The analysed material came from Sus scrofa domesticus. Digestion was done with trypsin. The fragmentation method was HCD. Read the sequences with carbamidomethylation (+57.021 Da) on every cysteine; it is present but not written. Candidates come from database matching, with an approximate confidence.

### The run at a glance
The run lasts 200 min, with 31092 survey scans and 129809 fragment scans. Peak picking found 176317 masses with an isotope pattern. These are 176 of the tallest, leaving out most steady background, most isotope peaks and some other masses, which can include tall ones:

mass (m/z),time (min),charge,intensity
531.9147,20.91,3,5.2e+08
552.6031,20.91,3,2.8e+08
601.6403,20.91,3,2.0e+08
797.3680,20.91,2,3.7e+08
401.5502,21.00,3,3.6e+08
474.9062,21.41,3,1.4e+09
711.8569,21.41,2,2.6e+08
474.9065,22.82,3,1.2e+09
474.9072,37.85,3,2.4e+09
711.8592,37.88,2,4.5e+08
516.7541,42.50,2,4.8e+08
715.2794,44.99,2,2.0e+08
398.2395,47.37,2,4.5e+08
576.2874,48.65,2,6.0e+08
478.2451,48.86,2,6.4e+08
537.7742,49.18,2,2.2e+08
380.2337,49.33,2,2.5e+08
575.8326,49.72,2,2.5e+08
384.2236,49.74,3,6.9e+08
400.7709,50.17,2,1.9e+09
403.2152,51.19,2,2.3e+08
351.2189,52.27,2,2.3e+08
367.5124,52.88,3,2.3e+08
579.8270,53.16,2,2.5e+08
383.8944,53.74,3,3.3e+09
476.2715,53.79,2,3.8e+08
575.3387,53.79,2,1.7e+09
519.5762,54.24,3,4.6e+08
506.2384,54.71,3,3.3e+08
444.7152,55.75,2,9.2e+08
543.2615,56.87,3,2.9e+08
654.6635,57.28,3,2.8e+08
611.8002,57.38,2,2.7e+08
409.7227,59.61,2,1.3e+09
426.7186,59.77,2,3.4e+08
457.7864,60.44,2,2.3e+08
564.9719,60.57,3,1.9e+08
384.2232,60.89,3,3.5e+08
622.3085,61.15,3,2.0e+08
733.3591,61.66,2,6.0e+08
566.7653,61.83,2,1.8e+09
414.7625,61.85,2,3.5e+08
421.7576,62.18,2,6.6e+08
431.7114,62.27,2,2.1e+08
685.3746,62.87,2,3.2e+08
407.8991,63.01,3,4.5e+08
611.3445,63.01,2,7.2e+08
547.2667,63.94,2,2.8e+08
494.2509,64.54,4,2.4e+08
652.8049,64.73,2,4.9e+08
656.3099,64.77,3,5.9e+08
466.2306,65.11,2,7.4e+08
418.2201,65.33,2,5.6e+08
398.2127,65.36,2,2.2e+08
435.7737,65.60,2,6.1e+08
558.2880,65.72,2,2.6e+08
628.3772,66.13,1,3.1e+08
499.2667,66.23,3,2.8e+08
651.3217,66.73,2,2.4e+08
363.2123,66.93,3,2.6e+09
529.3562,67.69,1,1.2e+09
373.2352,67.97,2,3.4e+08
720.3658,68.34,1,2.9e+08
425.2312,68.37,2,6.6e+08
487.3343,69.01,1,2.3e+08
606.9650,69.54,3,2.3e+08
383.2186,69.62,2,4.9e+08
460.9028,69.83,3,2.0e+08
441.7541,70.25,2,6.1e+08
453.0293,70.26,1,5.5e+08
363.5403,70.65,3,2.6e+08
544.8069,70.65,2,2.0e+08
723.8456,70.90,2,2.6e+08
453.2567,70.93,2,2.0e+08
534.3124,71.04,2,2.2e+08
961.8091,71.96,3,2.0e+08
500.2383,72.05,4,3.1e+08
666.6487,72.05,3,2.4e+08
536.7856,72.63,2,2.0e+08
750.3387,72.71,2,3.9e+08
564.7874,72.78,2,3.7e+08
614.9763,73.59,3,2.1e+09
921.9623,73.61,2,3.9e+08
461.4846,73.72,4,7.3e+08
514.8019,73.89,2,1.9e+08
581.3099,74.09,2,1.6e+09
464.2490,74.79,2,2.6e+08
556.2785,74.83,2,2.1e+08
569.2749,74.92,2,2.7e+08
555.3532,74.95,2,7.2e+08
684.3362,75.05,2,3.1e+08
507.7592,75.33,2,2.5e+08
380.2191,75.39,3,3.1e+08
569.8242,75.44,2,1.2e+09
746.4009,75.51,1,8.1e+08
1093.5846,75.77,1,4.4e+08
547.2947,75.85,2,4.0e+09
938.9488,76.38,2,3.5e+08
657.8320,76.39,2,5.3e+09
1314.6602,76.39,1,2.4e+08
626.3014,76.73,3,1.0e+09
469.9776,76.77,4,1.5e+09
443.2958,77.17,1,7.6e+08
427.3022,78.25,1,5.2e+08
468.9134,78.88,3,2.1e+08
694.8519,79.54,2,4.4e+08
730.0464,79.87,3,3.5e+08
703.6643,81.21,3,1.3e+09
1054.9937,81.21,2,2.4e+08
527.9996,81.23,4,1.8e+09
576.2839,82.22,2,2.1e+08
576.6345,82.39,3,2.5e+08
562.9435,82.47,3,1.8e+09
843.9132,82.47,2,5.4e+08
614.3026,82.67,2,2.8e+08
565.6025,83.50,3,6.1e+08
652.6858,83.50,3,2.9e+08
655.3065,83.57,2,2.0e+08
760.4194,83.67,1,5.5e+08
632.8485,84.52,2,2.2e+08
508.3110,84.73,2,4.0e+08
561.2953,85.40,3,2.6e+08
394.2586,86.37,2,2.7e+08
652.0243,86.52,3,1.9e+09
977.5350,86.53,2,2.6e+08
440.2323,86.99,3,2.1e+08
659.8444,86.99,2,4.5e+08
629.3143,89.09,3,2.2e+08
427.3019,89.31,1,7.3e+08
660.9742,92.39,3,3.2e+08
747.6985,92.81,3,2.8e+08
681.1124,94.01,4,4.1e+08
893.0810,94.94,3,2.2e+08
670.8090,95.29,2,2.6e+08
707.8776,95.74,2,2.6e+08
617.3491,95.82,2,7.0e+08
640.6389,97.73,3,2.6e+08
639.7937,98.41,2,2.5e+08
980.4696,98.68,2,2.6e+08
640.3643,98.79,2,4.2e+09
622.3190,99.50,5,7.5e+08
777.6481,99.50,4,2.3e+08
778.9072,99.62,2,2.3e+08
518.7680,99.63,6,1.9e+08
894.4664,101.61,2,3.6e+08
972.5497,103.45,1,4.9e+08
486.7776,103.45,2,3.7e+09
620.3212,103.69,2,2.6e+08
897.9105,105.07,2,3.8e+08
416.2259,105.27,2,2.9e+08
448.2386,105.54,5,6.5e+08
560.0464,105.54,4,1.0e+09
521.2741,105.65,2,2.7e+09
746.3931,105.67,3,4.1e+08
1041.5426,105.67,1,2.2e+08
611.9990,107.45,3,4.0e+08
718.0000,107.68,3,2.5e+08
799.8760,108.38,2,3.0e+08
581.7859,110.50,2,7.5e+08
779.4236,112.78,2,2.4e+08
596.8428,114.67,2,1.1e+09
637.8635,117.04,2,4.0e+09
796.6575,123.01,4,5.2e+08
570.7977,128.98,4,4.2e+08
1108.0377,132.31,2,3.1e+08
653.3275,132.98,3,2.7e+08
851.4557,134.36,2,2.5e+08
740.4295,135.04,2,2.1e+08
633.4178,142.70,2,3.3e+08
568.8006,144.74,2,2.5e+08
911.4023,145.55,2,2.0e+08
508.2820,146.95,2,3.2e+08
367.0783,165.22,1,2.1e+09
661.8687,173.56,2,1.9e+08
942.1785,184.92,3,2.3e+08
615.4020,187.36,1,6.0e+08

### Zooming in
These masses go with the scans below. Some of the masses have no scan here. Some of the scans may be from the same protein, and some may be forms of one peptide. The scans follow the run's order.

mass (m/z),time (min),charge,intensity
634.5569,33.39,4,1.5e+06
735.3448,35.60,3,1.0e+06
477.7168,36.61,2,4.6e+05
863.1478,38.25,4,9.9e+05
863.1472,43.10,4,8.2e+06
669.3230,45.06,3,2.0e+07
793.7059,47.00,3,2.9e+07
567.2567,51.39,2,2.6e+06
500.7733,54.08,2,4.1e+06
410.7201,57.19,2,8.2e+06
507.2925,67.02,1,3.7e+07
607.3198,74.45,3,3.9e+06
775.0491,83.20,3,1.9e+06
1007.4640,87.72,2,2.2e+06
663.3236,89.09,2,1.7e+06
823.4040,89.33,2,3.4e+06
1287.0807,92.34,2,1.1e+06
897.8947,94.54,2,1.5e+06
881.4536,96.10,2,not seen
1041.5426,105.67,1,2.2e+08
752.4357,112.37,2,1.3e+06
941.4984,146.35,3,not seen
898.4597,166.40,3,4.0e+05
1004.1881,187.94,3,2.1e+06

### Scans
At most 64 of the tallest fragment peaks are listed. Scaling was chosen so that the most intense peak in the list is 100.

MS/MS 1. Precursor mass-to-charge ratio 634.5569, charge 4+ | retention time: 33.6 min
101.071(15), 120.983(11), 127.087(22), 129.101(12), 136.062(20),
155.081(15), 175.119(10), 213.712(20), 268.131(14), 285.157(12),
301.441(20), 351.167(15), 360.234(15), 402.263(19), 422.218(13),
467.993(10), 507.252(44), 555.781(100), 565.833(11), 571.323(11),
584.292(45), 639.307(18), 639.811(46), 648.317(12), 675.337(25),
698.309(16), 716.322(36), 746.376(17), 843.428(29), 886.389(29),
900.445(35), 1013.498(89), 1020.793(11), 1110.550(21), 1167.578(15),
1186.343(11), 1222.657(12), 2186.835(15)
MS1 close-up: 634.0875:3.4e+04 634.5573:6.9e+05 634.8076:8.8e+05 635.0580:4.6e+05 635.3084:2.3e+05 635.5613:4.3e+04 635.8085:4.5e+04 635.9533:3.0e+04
Fragment assignments: 175.119 y1 +R; 360.234 y3 +GK; 675.337 y6 +GEE; 746.376 y7 +A; 843.428 y8 +P; 422.218 y8²⁺; 900.445 y9 +G; 1013.498 y10 +P[Oxidation]; 507.252 y10²⁺; 1110.550 y11 +P; 555.781 y11²⁺; 1167.578 y12 +G; 584.292 y12²⁺; 648.317 y13²⁺ +Q; 716.322 b8; 886.389 b10 +P[Oxidation]G; 639.307 y13-H2O²⁺; 639.811 y13-NH3²⁺; 698.309 b8-H2O; 127.087 int. GP-CO; 155.081 int. GP; 101.071 imm(Q)
Peptide matches:
1. GDTGAKGEP[Oxidation]GPTGVQGPP[Oxidation]GPAGEEGKR, 0.40
From: Alpha1 chain of type I collagen (COL1A1, A0A1S7J210), if the peptide is right

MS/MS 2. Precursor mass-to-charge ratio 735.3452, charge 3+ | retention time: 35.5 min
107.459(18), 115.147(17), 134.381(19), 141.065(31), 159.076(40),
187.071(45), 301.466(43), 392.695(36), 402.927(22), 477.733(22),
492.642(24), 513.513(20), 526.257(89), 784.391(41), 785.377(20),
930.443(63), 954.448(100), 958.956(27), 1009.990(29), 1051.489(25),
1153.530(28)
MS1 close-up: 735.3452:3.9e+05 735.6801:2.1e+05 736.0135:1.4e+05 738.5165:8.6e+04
Fragment assignments: 784.391 y8; 392.695 y8²⁺; 954.448 y10 +P[Oxidation]G; 477.733 y10²⁺; 1051.489 y11 +P; 526.257 y11²⁺; 930.443 y20²⁺; 958.956 y21²⁺ +G; 187.071 b2 +GE; 1153.530 b13; 159.076 a2
Peptide matches:
1. GETGPAGRP[Oxidation]GEAGPP[Oxidation]GP[Oxidation]P[Oxidation]GPAGEK, 0.15
2. GETGPAGRP[Oxidation]GEAGPP[Oxidation]GPP[Oxidation]GP[Oxidation]AGEK, 0.15
The peaks do not settle the modification site.
From: Alpha1 chain of type I collagen (COL1A1, A0A1S7J210), if the peptide is right

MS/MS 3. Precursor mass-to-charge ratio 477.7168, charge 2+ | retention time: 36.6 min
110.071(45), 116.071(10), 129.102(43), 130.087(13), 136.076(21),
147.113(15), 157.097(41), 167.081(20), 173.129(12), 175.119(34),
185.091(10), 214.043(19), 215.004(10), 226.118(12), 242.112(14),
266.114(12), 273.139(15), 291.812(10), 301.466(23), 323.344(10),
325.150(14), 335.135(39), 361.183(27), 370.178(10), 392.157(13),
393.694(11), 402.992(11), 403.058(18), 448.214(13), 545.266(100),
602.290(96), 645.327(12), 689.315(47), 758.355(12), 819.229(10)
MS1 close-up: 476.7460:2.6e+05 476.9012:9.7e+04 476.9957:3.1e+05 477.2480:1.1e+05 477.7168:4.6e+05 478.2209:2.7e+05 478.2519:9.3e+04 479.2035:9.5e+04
Fragment assignments: 175.119 y1 +R; 361.183 y3 +GE; 448.214 y4 +S; 545.266 y5 +P; 273.139 y5²⁺; 602.290 y6 +G; 689.315 y7 +S; 393.694 y8²⁺ +P; 266.114 b3 +[Gln->pyro-Glu]-QGP; 335.135 b4-H2O; 392.157 b5-H2O; 157.097 int. PS-CO; 167.081 int. PS-H2O; 185.091 int. PS; 242.112 int. GPS
Peptide matches:
1. [Gln->pyro-Glu]-QGPSGPSGER, 0.99
From: Alpha1 chain of type I collagen (COL1A1, A0A1S7J210)

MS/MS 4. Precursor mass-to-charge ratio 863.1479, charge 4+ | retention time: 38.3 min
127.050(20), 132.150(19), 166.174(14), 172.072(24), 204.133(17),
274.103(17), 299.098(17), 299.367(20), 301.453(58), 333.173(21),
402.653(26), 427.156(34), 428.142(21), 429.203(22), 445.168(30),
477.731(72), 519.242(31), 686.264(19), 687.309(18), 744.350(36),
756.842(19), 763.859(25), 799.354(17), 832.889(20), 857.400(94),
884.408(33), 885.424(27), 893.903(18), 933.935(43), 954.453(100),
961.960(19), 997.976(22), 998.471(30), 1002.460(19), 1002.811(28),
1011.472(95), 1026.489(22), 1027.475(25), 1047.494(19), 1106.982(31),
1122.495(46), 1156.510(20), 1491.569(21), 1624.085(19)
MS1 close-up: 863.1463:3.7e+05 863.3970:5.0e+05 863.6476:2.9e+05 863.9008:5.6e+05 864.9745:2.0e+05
Fragment assignments: 204.133 y2 +GK; 333.173 y3 +E; 519.242 y5 +GE; 744.350 y8 +GPA; 857.400 y9 +P[Oxidation]; 429.203 y9²⁺; 954.453 y10 +P; 477.731 y10²⁺; 1011.472 y11 +G; 884.408 y29³⁺; 1002.460 y33³⁺; 172.072 b2 +GN; 445.168 b5 +SGE; 686.264 b8 +P[Oxidation]GA; 893.903 b20²⁺; 1027.475 b23²⁺ +P[Oxidation]GP; 1122.495 y12-NH3; 299.098 b4-NH3; 427.156 b5-H2O; 428.142 b5-NH3; 274.103 int. SGE
Peptide matches:
1. GNSGEP[Oxidation]GAP[Oxidation]GSKGDTGAKGEP[Oxidation]GPTGVQGPP[Oxidation]GPAGEEGK, 0.35
From: Alpha1 chain of type I collagen (COL1A1, A0A1S7J210), if the peptide is right

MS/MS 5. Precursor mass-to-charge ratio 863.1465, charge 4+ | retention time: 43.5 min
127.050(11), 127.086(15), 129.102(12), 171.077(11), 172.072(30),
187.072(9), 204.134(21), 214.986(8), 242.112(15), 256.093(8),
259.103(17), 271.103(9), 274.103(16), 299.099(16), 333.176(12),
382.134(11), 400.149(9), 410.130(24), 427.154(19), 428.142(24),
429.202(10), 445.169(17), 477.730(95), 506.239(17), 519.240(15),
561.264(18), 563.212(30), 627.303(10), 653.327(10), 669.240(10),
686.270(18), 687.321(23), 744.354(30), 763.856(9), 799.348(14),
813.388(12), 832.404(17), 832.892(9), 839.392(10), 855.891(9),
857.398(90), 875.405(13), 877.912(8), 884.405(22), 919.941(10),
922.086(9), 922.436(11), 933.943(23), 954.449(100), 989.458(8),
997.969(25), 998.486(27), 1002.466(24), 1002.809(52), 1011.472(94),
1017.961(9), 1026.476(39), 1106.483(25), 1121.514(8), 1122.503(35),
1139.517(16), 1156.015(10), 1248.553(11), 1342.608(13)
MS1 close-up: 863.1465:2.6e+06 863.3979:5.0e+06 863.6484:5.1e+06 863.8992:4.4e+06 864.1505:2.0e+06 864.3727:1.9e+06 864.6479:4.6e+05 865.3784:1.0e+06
Fragment assignments: 204.134 y2 +GK; 333.176 y3 +E; 519.240 y5 +GE; 687.321 y7 +PA; 744.354 y8 +G; 857.398 y9 +P[Oxidation]; 429.202 y9²⁺; 954.449 y10 +P; 477.730 y10²⁺; 1011.472 y11 +G; 506.239 y11²⁺; 1139.517 y12 +Q; 832.404 y18²⁺; 1002.466 y33³⁺; 172.072 b2 +GN; 259.103 b3 +S; 445.169 b5 +GE; 686.270 b8 +P[Oxidation]GA; 1106.483 b25²⁺; 1156.015 b26²⁺ +V; 1248.553 b28²⁺ +QG; 129.102 y1-H2O; 839.392 y9-H2O; 1121.514 y12-H2O; 1122.503 y12-NH3; 561.264 y12-H2O²⁺; 299.099 b4-NH3; 427.154 b5-H2O; 428.142 b5-NH3; 669.240 b8-NH3; 171.077 int. P[Oxidation]G; 187.072 int. GE; 242.112 int. P[Oxidation]GA; 256.093 int. SGE-H2O; 274.103 int. SGE; 1002.809 y33³⁺ M+1
Peptide matches:
1. GNSGEP[Oxidation]GAP[Oxidation]GSKGDTGAKGEP[Oxidation]GPTGVQGPP[Oxidation]GPAGEEGK, 0.35
From: Alpha1 chain of type I collagen (COL1A1, A0A1S7J210), if the peptide is right

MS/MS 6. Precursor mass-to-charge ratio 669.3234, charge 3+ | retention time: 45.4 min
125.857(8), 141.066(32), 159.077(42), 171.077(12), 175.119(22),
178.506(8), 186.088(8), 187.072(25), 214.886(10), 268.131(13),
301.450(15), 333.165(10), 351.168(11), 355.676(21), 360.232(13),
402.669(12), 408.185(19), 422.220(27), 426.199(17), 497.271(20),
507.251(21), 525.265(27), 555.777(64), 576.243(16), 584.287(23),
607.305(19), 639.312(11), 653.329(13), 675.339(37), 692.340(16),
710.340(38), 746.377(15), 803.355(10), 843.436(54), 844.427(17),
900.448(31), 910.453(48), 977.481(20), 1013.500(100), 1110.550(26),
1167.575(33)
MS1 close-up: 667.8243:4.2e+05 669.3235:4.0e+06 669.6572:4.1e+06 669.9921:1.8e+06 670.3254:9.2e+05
Fragment assignments: 175.119 y1 +R; 360.232 y3 +GK; 675.339 y6 +GEE; 746.377 y7 +A; 843.436 y8 +P; 422.220 y8²⁺; 900.448 y9 +G; 1013.500 y10 +P[Oxidation]; 507.251 y10²⁺; 1110.550 y11 +P; 555.777 y11²⁺; 1167.575 y12 +G; 584.287 y12²⁺; 910.453 y19²⁺; 187.072 b2 +GE; 639.312 y13-H2O²⁺; 159.077 a2; 171.077 int. P[Oxidation]G; 186.088 int. QG; 268.131 int. P[Oxidation]GP; 426.199 int. P[Oxidation]GPTG; 525.265 int. P[Oxidation]GPTGV
Peptide matches:
1. GEP[Oxidation]GPTGVQGPP[Oxidation]GPAGEEGKR, 0.70
From: Alpha1 chain of type I collagen (COL1A1, A0A1S7J210), if the peptide is right

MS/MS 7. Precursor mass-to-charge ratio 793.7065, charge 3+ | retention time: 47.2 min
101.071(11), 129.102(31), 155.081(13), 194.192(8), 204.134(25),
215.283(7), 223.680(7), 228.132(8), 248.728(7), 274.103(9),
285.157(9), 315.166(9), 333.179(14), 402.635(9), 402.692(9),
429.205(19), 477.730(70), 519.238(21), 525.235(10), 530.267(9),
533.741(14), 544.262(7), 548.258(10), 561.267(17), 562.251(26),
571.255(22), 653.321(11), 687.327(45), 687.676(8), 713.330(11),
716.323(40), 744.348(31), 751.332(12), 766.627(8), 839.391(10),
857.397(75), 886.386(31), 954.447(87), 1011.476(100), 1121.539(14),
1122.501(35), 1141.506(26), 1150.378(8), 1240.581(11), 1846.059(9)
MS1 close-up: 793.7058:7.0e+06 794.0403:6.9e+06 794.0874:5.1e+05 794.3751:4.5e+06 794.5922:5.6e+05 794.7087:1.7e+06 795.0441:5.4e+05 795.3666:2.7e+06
Fragment assignments: 204.134 y2 +GK; 333.179 y3 +E; 519.238 y5 +GE; 687.327 y7 +PA; 744.348 y8 +G; 857.397 y9 +P[Oxidation]; 429.205 y9²⁺; 954.447 y10 +P; 477.730 y10²⁺; 1011.476 y11 +G; 274.103 b3 +GDT; 530.267 b6 +GAK; 716.323 b8 +GE; 886.386 b10 +P[Oxidation]G; 1141.506 b13 +PTG; 571.255 b13²⁺; 1240.581 b14 +V; 713.330 b16²⁺ +QG; 129.102 y1-H2O; 315.166 y3-H2O; 839.391 y9-H2O; 1121.539 y12-H2O; 1122.501 y12-NH3; 561.267 y12-H2O²⁺; 533.741 b12-H2O²⁺; 562.251 b13-H2O²⁺; 155.081 int. GP; 228.132 int. VQ; 285.157 int. GVQ; 101.071 imm(Q)
Peptide matches:
1. GDTGAKGEP[Oxidation]GPTGVQGPP[Oxidation]GPAGEEGK, 0.75
From: Alpha1 chain of type I collagen (COL1A1, A0A1S7J210), if the peptide is right

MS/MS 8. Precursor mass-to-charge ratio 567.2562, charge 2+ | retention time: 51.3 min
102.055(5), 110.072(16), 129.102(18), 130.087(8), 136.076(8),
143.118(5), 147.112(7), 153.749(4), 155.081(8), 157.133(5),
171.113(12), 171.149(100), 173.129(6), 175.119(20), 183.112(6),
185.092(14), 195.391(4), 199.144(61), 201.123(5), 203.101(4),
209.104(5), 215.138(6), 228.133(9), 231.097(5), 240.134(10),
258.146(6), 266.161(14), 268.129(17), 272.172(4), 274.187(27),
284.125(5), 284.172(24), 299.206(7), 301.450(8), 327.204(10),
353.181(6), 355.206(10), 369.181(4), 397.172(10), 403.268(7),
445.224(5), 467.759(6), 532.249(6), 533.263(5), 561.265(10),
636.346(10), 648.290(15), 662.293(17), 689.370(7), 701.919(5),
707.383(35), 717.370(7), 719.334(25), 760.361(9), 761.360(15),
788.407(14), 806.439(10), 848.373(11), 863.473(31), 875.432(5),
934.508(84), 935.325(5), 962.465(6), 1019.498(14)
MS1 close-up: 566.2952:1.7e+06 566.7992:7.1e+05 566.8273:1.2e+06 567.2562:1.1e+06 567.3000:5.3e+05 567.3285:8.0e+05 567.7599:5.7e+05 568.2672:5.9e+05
Fragment assignments: 175.119 y1 +R; 274.187 y2 +V; 561.265 y5 +GDD; 648.290 y6 +S; 719.334 y7 +A; 848.373 y8 +E; 185.092 b2 +[Acetyl]-AA; 268.129 b3-H2O; 397.172 b4-H2O; 258.146 a3; 102.055 imm(E)
Peptide matches:
1. [Acetyl]-AATEASGDDVR, 0.99
From: Glycerol-3-phosphate phosphatase (A0A4X1VW71)

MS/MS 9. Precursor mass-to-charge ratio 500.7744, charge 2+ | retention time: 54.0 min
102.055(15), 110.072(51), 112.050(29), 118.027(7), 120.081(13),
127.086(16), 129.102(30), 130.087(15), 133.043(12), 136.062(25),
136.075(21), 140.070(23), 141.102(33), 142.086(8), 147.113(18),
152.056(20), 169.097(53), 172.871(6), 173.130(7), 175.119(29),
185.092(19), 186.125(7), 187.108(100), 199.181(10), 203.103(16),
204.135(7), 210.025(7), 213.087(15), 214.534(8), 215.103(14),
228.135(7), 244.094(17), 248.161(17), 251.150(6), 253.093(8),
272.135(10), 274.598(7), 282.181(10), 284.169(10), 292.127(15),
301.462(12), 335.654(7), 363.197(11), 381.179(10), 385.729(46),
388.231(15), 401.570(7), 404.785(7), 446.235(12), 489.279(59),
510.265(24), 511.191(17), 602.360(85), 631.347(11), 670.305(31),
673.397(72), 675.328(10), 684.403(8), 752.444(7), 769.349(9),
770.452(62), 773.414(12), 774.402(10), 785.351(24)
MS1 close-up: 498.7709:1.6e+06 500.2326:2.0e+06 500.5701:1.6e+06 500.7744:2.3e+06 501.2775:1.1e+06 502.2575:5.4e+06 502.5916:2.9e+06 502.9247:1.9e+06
Fragment assignments: 175.119 y1 +R; 388.231 y3 +VN; 489.279 y4 +T; 602.360 y5 +L; 673.397 y6 +A; 770.452 y7 +P; 385.729 y7²⁺; 272.135 y2-NH3; 752.444 y7-H2O; 213.087 b2-H2O; 381.179 b4-H2O; 102.055 a1; 203.103 a2; 282.181 int. PAL
Peptide matches:
1. ETPALTVNR, 0.99
From: Acetyl-CoA acyltransferase 2 (ACAA2, A0A8D0NUH5)

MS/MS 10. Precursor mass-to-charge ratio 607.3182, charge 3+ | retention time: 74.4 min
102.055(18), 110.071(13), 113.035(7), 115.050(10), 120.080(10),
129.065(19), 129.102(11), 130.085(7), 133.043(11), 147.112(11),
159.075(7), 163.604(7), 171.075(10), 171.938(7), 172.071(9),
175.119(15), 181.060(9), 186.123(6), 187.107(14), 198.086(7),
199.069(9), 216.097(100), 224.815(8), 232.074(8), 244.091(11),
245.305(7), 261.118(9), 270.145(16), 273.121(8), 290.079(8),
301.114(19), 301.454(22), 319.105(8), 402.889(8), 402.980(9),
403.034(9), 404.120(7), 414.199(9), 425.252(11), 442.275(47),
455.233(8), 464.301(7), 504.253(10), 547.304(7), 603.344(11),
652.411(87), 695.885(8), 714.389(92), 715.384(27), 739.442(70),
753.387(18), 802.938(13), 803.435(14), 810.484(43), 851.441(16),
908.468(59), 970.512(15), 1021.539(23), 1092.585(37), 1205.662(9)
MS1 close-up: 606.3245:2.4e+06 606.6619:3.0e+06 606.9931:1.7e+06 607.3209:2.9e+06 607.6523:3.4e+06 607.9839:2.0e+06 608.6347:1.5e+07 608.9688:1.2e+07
Fragment assignments: 175.119 y1 +R; 504.253 y6; 714.389 y8 +PL; 851.441 y9 +H; 908.468 y10 +G; 1021.539 y11 +L; 1092.585 y12 +A; 1205.662 y13 +I; 603.344 y13²⁺; 695.885 y16²⁺ +GGA; 753.387 y17²⁺ +N[Deamidated]; 802.938 y18²⁺ +V; 216.097 b2 +TN; 198.086 b2-H2O; 199.069 b2-NH3; 273.121 int. GSGA; 301.114 int. N[Deamidated]GGA; 110.071 imm(H); 803.435 y18²⁺ M+1
Peptide matches:
1. TNVN[Deamidated]GGAIALGHPLGGSGAR, 0.90
From: Acetyl-CoA acyltransferase 2 (ACAA2, A0A8D0NUH5)

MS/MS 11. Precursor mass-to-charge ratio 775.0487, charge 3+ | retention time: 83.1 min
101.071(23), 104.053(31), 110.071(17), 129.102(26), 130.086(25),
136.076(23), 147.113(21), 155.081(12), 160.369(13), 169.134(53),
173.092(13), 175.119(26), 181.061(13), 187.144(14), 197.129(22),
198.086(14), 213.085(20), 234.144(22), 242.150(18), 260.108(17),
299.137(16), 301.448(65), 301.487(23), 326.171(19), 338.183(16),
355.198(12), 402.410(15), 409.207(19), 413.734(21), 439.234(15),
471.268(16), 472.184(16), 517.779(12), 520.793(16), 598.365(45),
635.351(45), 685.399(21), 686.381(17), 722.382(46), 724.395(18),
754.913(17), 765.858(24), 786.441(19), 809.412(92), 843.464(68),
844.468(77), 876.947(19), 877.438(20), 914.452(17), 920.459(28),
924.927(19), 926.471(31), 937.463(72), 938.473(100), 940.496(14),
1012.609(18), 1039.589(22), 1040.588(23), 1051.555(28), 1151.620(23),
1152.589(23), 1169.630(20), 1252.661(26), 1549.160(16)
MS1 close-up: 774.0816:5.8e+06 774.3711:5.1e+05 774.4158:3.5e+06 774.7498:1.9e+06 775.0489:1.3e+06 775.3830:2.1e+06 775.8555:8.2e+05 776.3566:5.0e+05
Fragment assignments: 147.113 y1 +K; 234.144 y2 +S; 686.381 y12²⁺; 754.913 y13²⁺ +H; 876.947 y15²⁺ +DE; 926.471 y16²⁺ +V; 213.085 b2 +[Gln->pyro-Glu]-QT; 472.184 b4 +MQ; 924.927 b16²⁺; 129.102 y1-H2O; 130.086 y1-NH3; 101.071 imm(Q); 104.053 imm(M); 110.071 imm(H)
Peptide matches:
1. [Gln->pyro-Glu]-QTMQVDEHARPQTTLEQLSK, 0.90
From: Acetyl-CoA acyltransferase 2 (ACAA2, A0A8D0NUH5)
Likely also present: RVVSGVSTGPVETLQSSPVTYR (3+), giving 175.119 y1; 338.183 y2; 598.365 b6; 635.351 y5; 685.399 b7; 722.382 y6; 786.441 b8; 809.412 y7; 843.464 b9; 1039.589 b11

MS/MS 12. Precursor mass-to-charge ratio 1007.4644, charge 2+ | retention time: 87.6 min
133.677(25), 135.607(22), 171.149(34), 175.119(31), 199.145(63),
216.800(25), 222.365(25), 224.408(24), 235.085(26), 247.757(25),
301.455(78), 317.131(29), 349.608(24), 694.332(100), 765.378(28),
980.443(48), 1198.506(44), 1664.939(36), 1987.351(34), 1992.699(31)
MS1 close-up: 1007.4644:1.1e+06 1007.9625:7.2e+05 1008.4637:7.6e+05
Fragment assignments: 175.119 y1 +R; 694.332 y5; 765.378 y6 +A; 980.443 y8 +SQ; 199.145 b2 +VV; 171.149 a2
Peptide matches:
1. VVLCGGTESMSQAPYCVR, 0.90
From: Acetyl-CoA acyltransferase 2 (ACAA2, A0A8D0NUH5)

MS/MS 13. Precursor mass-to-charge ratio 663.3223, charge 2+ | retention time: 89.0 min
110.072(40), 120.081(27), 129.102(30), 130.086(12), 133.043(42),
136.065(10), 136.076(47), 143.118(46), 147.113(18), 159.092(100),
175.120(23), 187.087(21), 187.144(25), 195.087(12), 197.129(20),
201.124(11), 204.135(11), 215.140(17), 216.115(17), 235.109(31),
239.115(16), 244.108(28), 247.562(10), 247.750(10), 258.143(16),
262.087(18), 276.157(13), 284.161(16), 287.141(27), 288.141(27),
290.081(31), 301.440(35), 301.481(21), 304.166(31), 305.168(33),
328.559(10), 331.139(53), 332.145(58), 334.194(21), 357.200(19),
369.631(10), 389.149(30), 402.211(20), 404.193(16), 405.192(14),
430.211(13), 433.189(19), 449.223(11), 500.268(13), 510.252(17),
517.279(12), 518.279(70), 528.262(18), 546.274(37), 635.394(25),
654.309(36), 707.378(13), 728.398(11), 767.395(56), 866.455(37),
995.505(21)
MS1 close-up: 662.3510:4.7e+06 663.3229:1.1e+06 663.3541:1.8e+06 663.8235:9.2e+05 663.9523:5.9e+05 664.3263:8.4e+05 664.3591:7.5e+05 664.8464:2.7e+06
Fragment assignments: 147.113 y1 +K; 276.157 y2 +E; 510.252 y4 +AY; 654.309 y6 +SG; 767.395 y7 +I; 866.455 y8 +V; 995.505 y9 +E; 331.139 b3 +GIC; 129.102 y1-H2O; 130.086 y1-NH3; 258.143 y2-H2O; 143.118 a2; 389.149 int. CEV; 133.043 imm(C(cam)); 136.076 imm(Y)
Peptide matches:
1. GICEVISGAYEK, 0.99
From: Protein AMBP (AMBP, P04366)

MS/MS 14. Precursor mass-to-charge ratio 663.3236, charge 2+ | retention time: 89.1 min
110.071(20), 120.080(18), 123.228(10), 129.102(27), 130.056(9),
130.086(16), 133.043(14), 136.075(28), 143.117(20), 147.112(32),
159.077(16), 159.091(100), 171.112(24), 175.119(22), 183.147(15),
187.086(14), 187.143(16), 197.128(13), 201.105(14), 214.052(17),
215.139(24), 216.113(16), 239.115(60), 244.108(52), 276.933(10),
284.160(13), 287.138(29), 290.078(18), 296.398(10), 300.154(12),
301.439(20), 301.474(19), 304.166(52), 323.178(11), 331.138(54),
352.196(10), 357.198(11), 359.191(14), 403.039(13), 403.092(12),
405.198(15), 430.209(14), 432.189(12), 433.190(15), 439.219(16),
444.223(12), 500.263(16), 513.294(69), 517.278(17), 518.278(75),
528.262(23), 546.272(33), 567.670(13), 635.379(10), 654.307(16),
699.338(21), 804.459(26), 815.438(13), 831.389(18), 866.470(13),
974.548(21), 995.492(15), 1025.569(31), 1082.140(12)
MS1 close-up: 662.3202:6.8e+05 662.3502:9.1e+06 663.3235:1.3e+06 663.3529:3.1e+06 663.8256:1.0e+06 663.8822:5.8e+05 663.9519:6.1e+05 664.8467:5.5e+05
Same precursor as scan 13 and at about the same time. The peaks in common include that scan's b3, y1, y6, y8 and y9.
Fragment assignments: 147.112 y1 +K; 439.219 y3 +YE; 654.307 y6 +SGA; 866.470 y8 +VI; 995.492 y9 +E; 171.112 b2 +GI; 331.138 b3 +C; 129.102 y1-H2O; 130.086 y1-NH3; 143.117 a2; 133.043 imm(C(cam)); 136.075 imm(Y)
Peptide matches:
1. GICEVISGAYEK, 0.99
From: Protein AMBP (AMBP, P04366)

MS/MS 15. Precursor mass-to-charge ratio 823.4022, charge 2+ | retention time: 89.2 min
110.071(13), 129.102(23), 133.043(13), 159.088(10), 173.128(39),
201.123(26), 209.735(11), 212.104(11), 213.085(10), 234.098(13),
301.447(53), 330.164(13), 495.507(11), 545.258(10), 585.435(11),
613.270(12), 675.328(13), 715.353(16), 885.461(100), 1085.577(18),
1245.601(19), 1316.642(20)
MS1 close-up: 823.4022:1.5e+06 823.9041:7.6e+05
Fragment assignments: 675.328 y6; 885.461 y8 +PI; 1085.577 y10 +SL; 1245.601 y11 +C; 1316.642 y12 +A; 201.123 b2 +TV; 330.164 b3 +E; 173.128 a2; 133.043 imm(C(cam))
Peptide matches:
1. TVEACSLPIVSGPCR, 0.90
From: Protein AMBP (AMBP, P04366)

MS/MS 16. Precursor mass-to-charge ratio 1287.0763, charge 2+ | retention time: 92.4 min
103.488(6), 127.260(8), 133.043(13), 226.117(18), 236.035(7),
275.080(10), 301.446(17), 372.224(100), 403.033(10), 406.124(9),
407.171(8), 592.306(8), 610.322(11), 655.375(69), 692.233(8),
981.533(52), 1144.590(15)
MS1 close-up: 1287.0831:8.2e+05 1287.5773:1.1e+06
Fragment assignments: 372.224 y3 +PQK; 655.375 y6 +PSV; 981.533 y9 +PTQ; 1144.590 y10 +Y; 407.171 b3 +VFC; 226.117 int. QP; 275.080 int. CN; 610.322 int. PTQPSV; 133.043 imm(C(cam))
Peptide matches:
1. VFCNMETGETCVYPTQPSVPQK selected as M+1, 0.55
2. VFCN[Deamidated]METGETCVYPTQPSVPQK, 0.05
The extra dalton could be deamidation or an isotope peak.
From: Alpha1 chain of type I collagen (COL1A1, A0A1S7J210), if the peptide is right

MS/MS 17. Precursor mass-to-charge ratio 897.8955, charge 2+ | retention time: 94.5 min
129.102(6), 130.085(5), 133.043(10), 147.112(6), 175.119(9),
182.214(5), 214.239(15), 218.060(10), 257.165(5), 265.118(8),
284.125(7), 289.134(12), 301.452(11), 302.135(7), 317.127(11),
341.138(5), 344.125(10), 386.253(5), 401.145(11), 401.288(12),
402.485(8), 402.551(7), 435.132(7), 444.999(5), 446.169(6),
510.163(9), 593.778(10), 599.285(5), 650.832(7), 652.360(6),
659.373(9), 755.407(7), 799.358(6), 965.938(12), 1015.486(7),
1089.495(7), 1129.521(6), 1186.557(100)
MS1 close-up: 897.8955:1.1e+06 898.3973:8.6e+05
Fragment assignments: 175.119 y1 +R; 401.288 y3 +LL; 659.373 y5 +EE; 1089.495 y9; 1186.557 y10 +P; 593.778 y10²⁺; 510.163 b4; 435.132 b3-H2O; 265.118 a2; 218.060 int. CG; 284.125 int. PGE; 317.127 int. CGV; 133.043 imm(C(cam))
Peptide matches:
1. EYCGVPGEEDEELLR, 0.90
From: Protein AMBP (AMBP, P04366)

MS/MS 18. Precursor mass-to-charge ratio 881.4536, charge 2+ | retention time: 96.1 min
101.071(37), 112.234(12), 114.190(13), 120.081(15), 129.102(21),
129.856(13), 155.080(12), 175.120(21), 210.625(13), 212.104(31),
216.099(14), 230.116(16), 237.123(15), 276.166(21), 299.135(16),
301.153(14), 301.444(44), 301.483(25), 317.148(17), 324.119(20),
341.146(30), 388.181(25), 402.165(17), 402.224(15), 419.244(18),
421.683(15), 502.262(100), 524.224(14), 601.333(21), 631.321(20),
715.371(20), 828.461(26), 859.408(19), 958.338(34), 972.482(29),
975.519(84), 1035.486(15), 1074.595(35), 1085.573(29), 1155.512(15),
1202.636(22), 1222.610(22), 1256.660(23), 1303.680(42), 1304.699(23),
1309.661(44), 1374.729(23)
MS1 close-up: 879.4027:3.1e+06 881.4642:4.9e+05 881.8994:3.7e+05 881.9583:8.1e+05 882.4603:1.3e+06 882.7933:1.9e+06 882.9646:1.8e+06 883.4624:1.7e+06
Fragment assignments: 175.120 y1 +R; 276.166 y2 +T; 502.262 y4 +PE; 601.333 y5 +V; 715.371 y6 +N; 828.461 y7 +L; 975.519 y8 +F; 1074.595 y9 +V; 1202.636 y10 +Q; 1303.680 y11 +T; 1374.729 y12 +A; 317.148 b3 +STQ; 388.181 b4 +A; 299.135 b3-H2O; 101.071 imm(Q); 120.081 imm(F)
Peptide matches:
1. STQAATQVFLNVPETR, 0.90
From: Mitochondrial-processing peptidase subunit beta (A0A8D1A806)

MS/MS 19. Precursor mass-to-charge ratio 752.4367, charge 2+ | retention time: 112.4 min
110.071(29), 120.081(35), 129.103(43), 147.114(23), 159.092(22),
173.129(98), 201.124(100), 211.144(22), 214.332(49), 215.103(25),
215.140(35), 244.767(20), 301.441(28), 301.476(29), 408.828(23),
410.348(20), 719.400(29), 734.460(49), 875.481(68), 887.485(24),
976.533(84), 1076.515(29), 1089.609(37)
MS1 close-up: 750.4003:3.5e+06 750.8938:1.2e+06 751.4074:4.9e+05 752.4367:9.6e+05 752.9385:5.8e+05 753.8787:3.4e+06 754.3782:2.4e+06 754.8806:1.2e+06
Fragment assignments: 147.114 y1 +K; 719.400 y7; 875.481 y9 +GV; 976.533 y10 +T; 1089.609 y11 +L; 201.124 b2 +TV; 129.103 y1-H2O; 173.129 a2; 215.103 int. DV; 215.140 int. LT
Peptide matches:
1. TVLTLTGVSTLGDVK, 0.90
From: Glycerol-3-phosphate phosphatase (A0A4X1VW71)

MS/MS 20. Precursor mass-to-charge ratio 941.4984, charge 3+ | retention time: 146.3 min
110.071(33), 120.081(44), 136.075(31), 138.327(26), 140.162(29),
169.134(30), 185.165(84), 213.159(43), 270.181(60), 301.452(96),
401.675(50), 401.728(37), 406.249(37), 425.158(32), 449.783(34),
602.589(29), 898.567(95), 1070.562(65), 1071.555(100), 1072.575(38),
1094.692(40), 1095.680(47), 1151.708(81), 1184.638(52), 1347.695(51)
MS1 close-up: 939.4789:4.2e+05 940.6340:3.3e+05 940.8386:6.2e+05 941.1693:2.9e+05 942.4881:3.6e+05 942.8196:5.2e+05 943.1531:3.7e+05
Fragment assignments: 898.567 y9; 449.783 y9²⁺; 1094.692 y11 +PV; 1151.708 y12 +G; 213.159 b2 +IV; 270.181 b3 +G; 185.165 a2; 120.081 imm(F); 136.075 imm(Y)
Peptide matches:
1. IVGYFASGCDPSIMGIGPVPAITGALKK selected as M+3, 0.60
From: Acetyl-CoA acyltransferase 2 (ACAA2, A0A8D0NUH5), if the peptide is right

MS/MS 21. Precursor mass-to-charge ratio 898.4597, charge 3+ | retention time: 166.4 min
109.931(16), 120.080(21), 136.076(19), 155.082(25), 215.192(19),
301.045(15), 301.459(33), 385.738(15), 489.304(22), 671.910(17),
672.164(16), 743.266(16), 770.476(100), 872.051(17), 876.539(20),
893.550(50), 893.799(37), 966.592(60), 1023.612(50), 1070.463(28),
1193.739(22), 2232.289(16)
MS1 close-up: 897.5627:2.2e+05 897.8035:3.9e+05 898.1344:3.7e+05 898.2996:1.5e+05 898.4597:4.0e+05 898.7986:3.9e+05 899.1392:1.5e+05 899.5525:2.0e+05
Fragment assignments: 489.304 y5; 770.476 y8 +PAI; 385.738 y8²⁺; 966.592 y10 +PV; 1023.612 y11 +G; 1193.739 y13 +GI; 1070.463 b10; 155.082 int. GP; 120.080 imm(F); 136.076 imm(Y)
Peptide matches:
1. IVGYFASGCDPSIMGIGPVPAITGALK selected as M+2, 0.60
From: Acetyl-CoA acyltransferase 2 (ACAA2, A0A8D0NUH5), if the peptide is right

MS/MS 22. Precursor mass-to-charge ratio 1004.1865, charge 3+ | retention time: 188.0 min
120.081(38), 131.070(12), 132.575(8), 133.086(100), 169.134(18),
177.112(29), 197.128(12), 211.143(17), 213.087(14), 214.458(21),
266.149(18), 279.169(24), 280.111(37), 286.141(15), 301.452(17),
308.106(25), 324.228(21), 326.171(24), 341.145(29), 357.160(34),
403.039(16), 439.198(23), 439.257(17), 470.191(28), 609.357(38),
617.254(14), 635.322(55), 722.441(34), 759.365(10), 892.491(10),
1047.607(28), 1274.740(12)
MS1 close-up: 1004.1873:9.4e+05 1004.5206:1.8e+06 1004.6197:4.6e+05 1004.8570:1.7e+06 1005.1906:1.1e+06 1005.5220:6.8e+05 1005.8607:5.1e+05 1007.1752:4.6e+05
Fragment assignments: 279.169 y2 +FL; 439.198 y3 +C; 635.322 y5 +PV; 211.143 b2 +LP; 324.228 b3 +I; 722.441 b7; 1047.607 b10 +PLD; 1274.740 b13 +VGA; 286.141 int. DVA; 326.171 int. PLD; 341.145 int. PDQ; 357.160 int. PVC; 439.257 int. PIID; 609.357 int. PIIDVA; 617.254 int. PDQEF; 120.081 imm(F)
Peptide matches:
1. LPIIDVAPLDVGAPDQEFGIDLSPVCFL, 0.90
From: Alpha1 chain of type I collagen (COL1A1, A0A1S7J210)

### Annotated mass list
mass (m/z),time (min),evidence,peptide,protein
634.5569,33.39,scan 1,GDTGAKGEP[Oxidation]GPTGVQGPP[Oxidation]GPAGEEGKR (only a guess),"COL1A1, if the peptide is right"
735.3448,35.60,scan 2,GETGPAGRP[Oxidation]GEAGPP[Oxidation]GP[Oxidation]P[Oxidation]GPAGEK (only a guess),"COL1A1, if the peptide is right"
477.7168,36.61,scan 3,[Gln->pyro-Glu]-QGPSGPSGER,COL1A1
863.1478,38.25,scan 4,GNSGEP[Oxidation]GAP[Oxidation]GSKGDTGAKGEP[Oxidation]GPTGVQGPP[Oxidation]GPAGEEGK (only a guess),"COL1A1, if the peptide is right"
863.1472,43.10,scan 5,GNSGEP[Oxidation]GAP[Oxidation]GSKGDTGAKGEP[Oxidation]GPTGVQGPP[Oxidation]GPAGEEGK (only a guess),"COL1A1, if the peptide is right"
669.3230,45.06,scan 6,GEP[Oxidation]GPTGVQGPP[Oxidation]GPAGEEGKR (uncertain),"COL1A1, if the peptide is right"
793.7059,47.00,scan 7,GDTGAKGEP[Oxidation]GPTGVQGPP[Oxidation]GPAGEEGK (uncertain),"COL1A1, if the peptide is right"
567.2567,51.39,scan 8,[Acetyl]-AATEASGDDVR,Glycerol-3-phosphate phosphatase (A0A4X1VW71)
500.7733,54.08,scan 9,ETPALTVNR,ACAA2
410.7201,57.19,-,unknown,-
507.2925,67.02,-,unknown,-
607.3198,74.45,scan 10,TNVN[Deamidated]GGAIALGHPLGGSGAR,ACAA2
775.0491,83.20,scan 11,[Gln->pyro-Glu]-QTMQVDEHARPQTTLEQLSK,ACAA2
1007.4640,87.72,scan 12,VVLCGGTESMSQAPYCVR,ACAA2
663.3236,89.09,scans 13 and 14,GICEVISGAYEK,AMBP
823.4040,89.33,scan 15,TVEACSLPIVSGPCR,AMBP
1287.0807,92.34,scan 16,VFCNMETGETCVYPTQPSVPQK selected as M+1 (uncertain),"COL1A1, if the peptide is right"
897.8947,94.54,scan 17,EYCGVPGEEDEELLR,AMBP
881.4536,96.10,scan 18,STQAATQVFLNVPETR,Mitochondrial-processing peptidase subunit beta (A0A8D1A806)
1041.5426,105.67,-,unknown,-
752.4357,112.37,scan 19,TVLTLTGVSTLGDVK,Glycerol-3-phosphate phosphatase (A0A4X1VW71)
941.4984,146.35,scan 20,IVGYFASGCDPSIMGIGPVPAITGALKK selected as M+3 (uncertain),"ACAA2, if the peptide is right"
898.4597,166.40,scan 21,IVGYFASGCDPSIMGIGPVPAITGALK selected as M+2 (uncertain),"ACAA2, if the peptide is right"
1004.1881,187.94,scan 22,LPIIDVAPLDVGAPDQEFGIDLSPVCFL,COL1A1

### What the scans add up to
- Scans 3 and 22: 2 peptides of Alpha1 chain of type I collagen (COL1A1, A0A1S7J210). These scans cover residues 987-996 and 1439-1466 of its 1466 residues. Scans 1, 2, 4, 5, 6, 7 and 16 may belong here too.
- Scans 8 and 19: 2 peptides of Glycerol-3-phosphate phosphatase (A0A4X1VW71). These scans cover residues 2-12 and 276-290 of its 350 residues.
- Scans 9, 10, 11 and 12: 4 peptides of Acetyl-CoA acyltransferase 2 (ACAA2, A0A8D0NUH5). These scans cover residues 82-90, 113-130, 215-234 and 341-360 of its 398 residues. Scans 20 and 21 may belong here too.
- Scans 13, 14, 15 and 17: 3 peptides of Protein AMBP (AMBP, P04366). These scans cover residues 74-85, 268-282 and 320-334 of its 337 residues.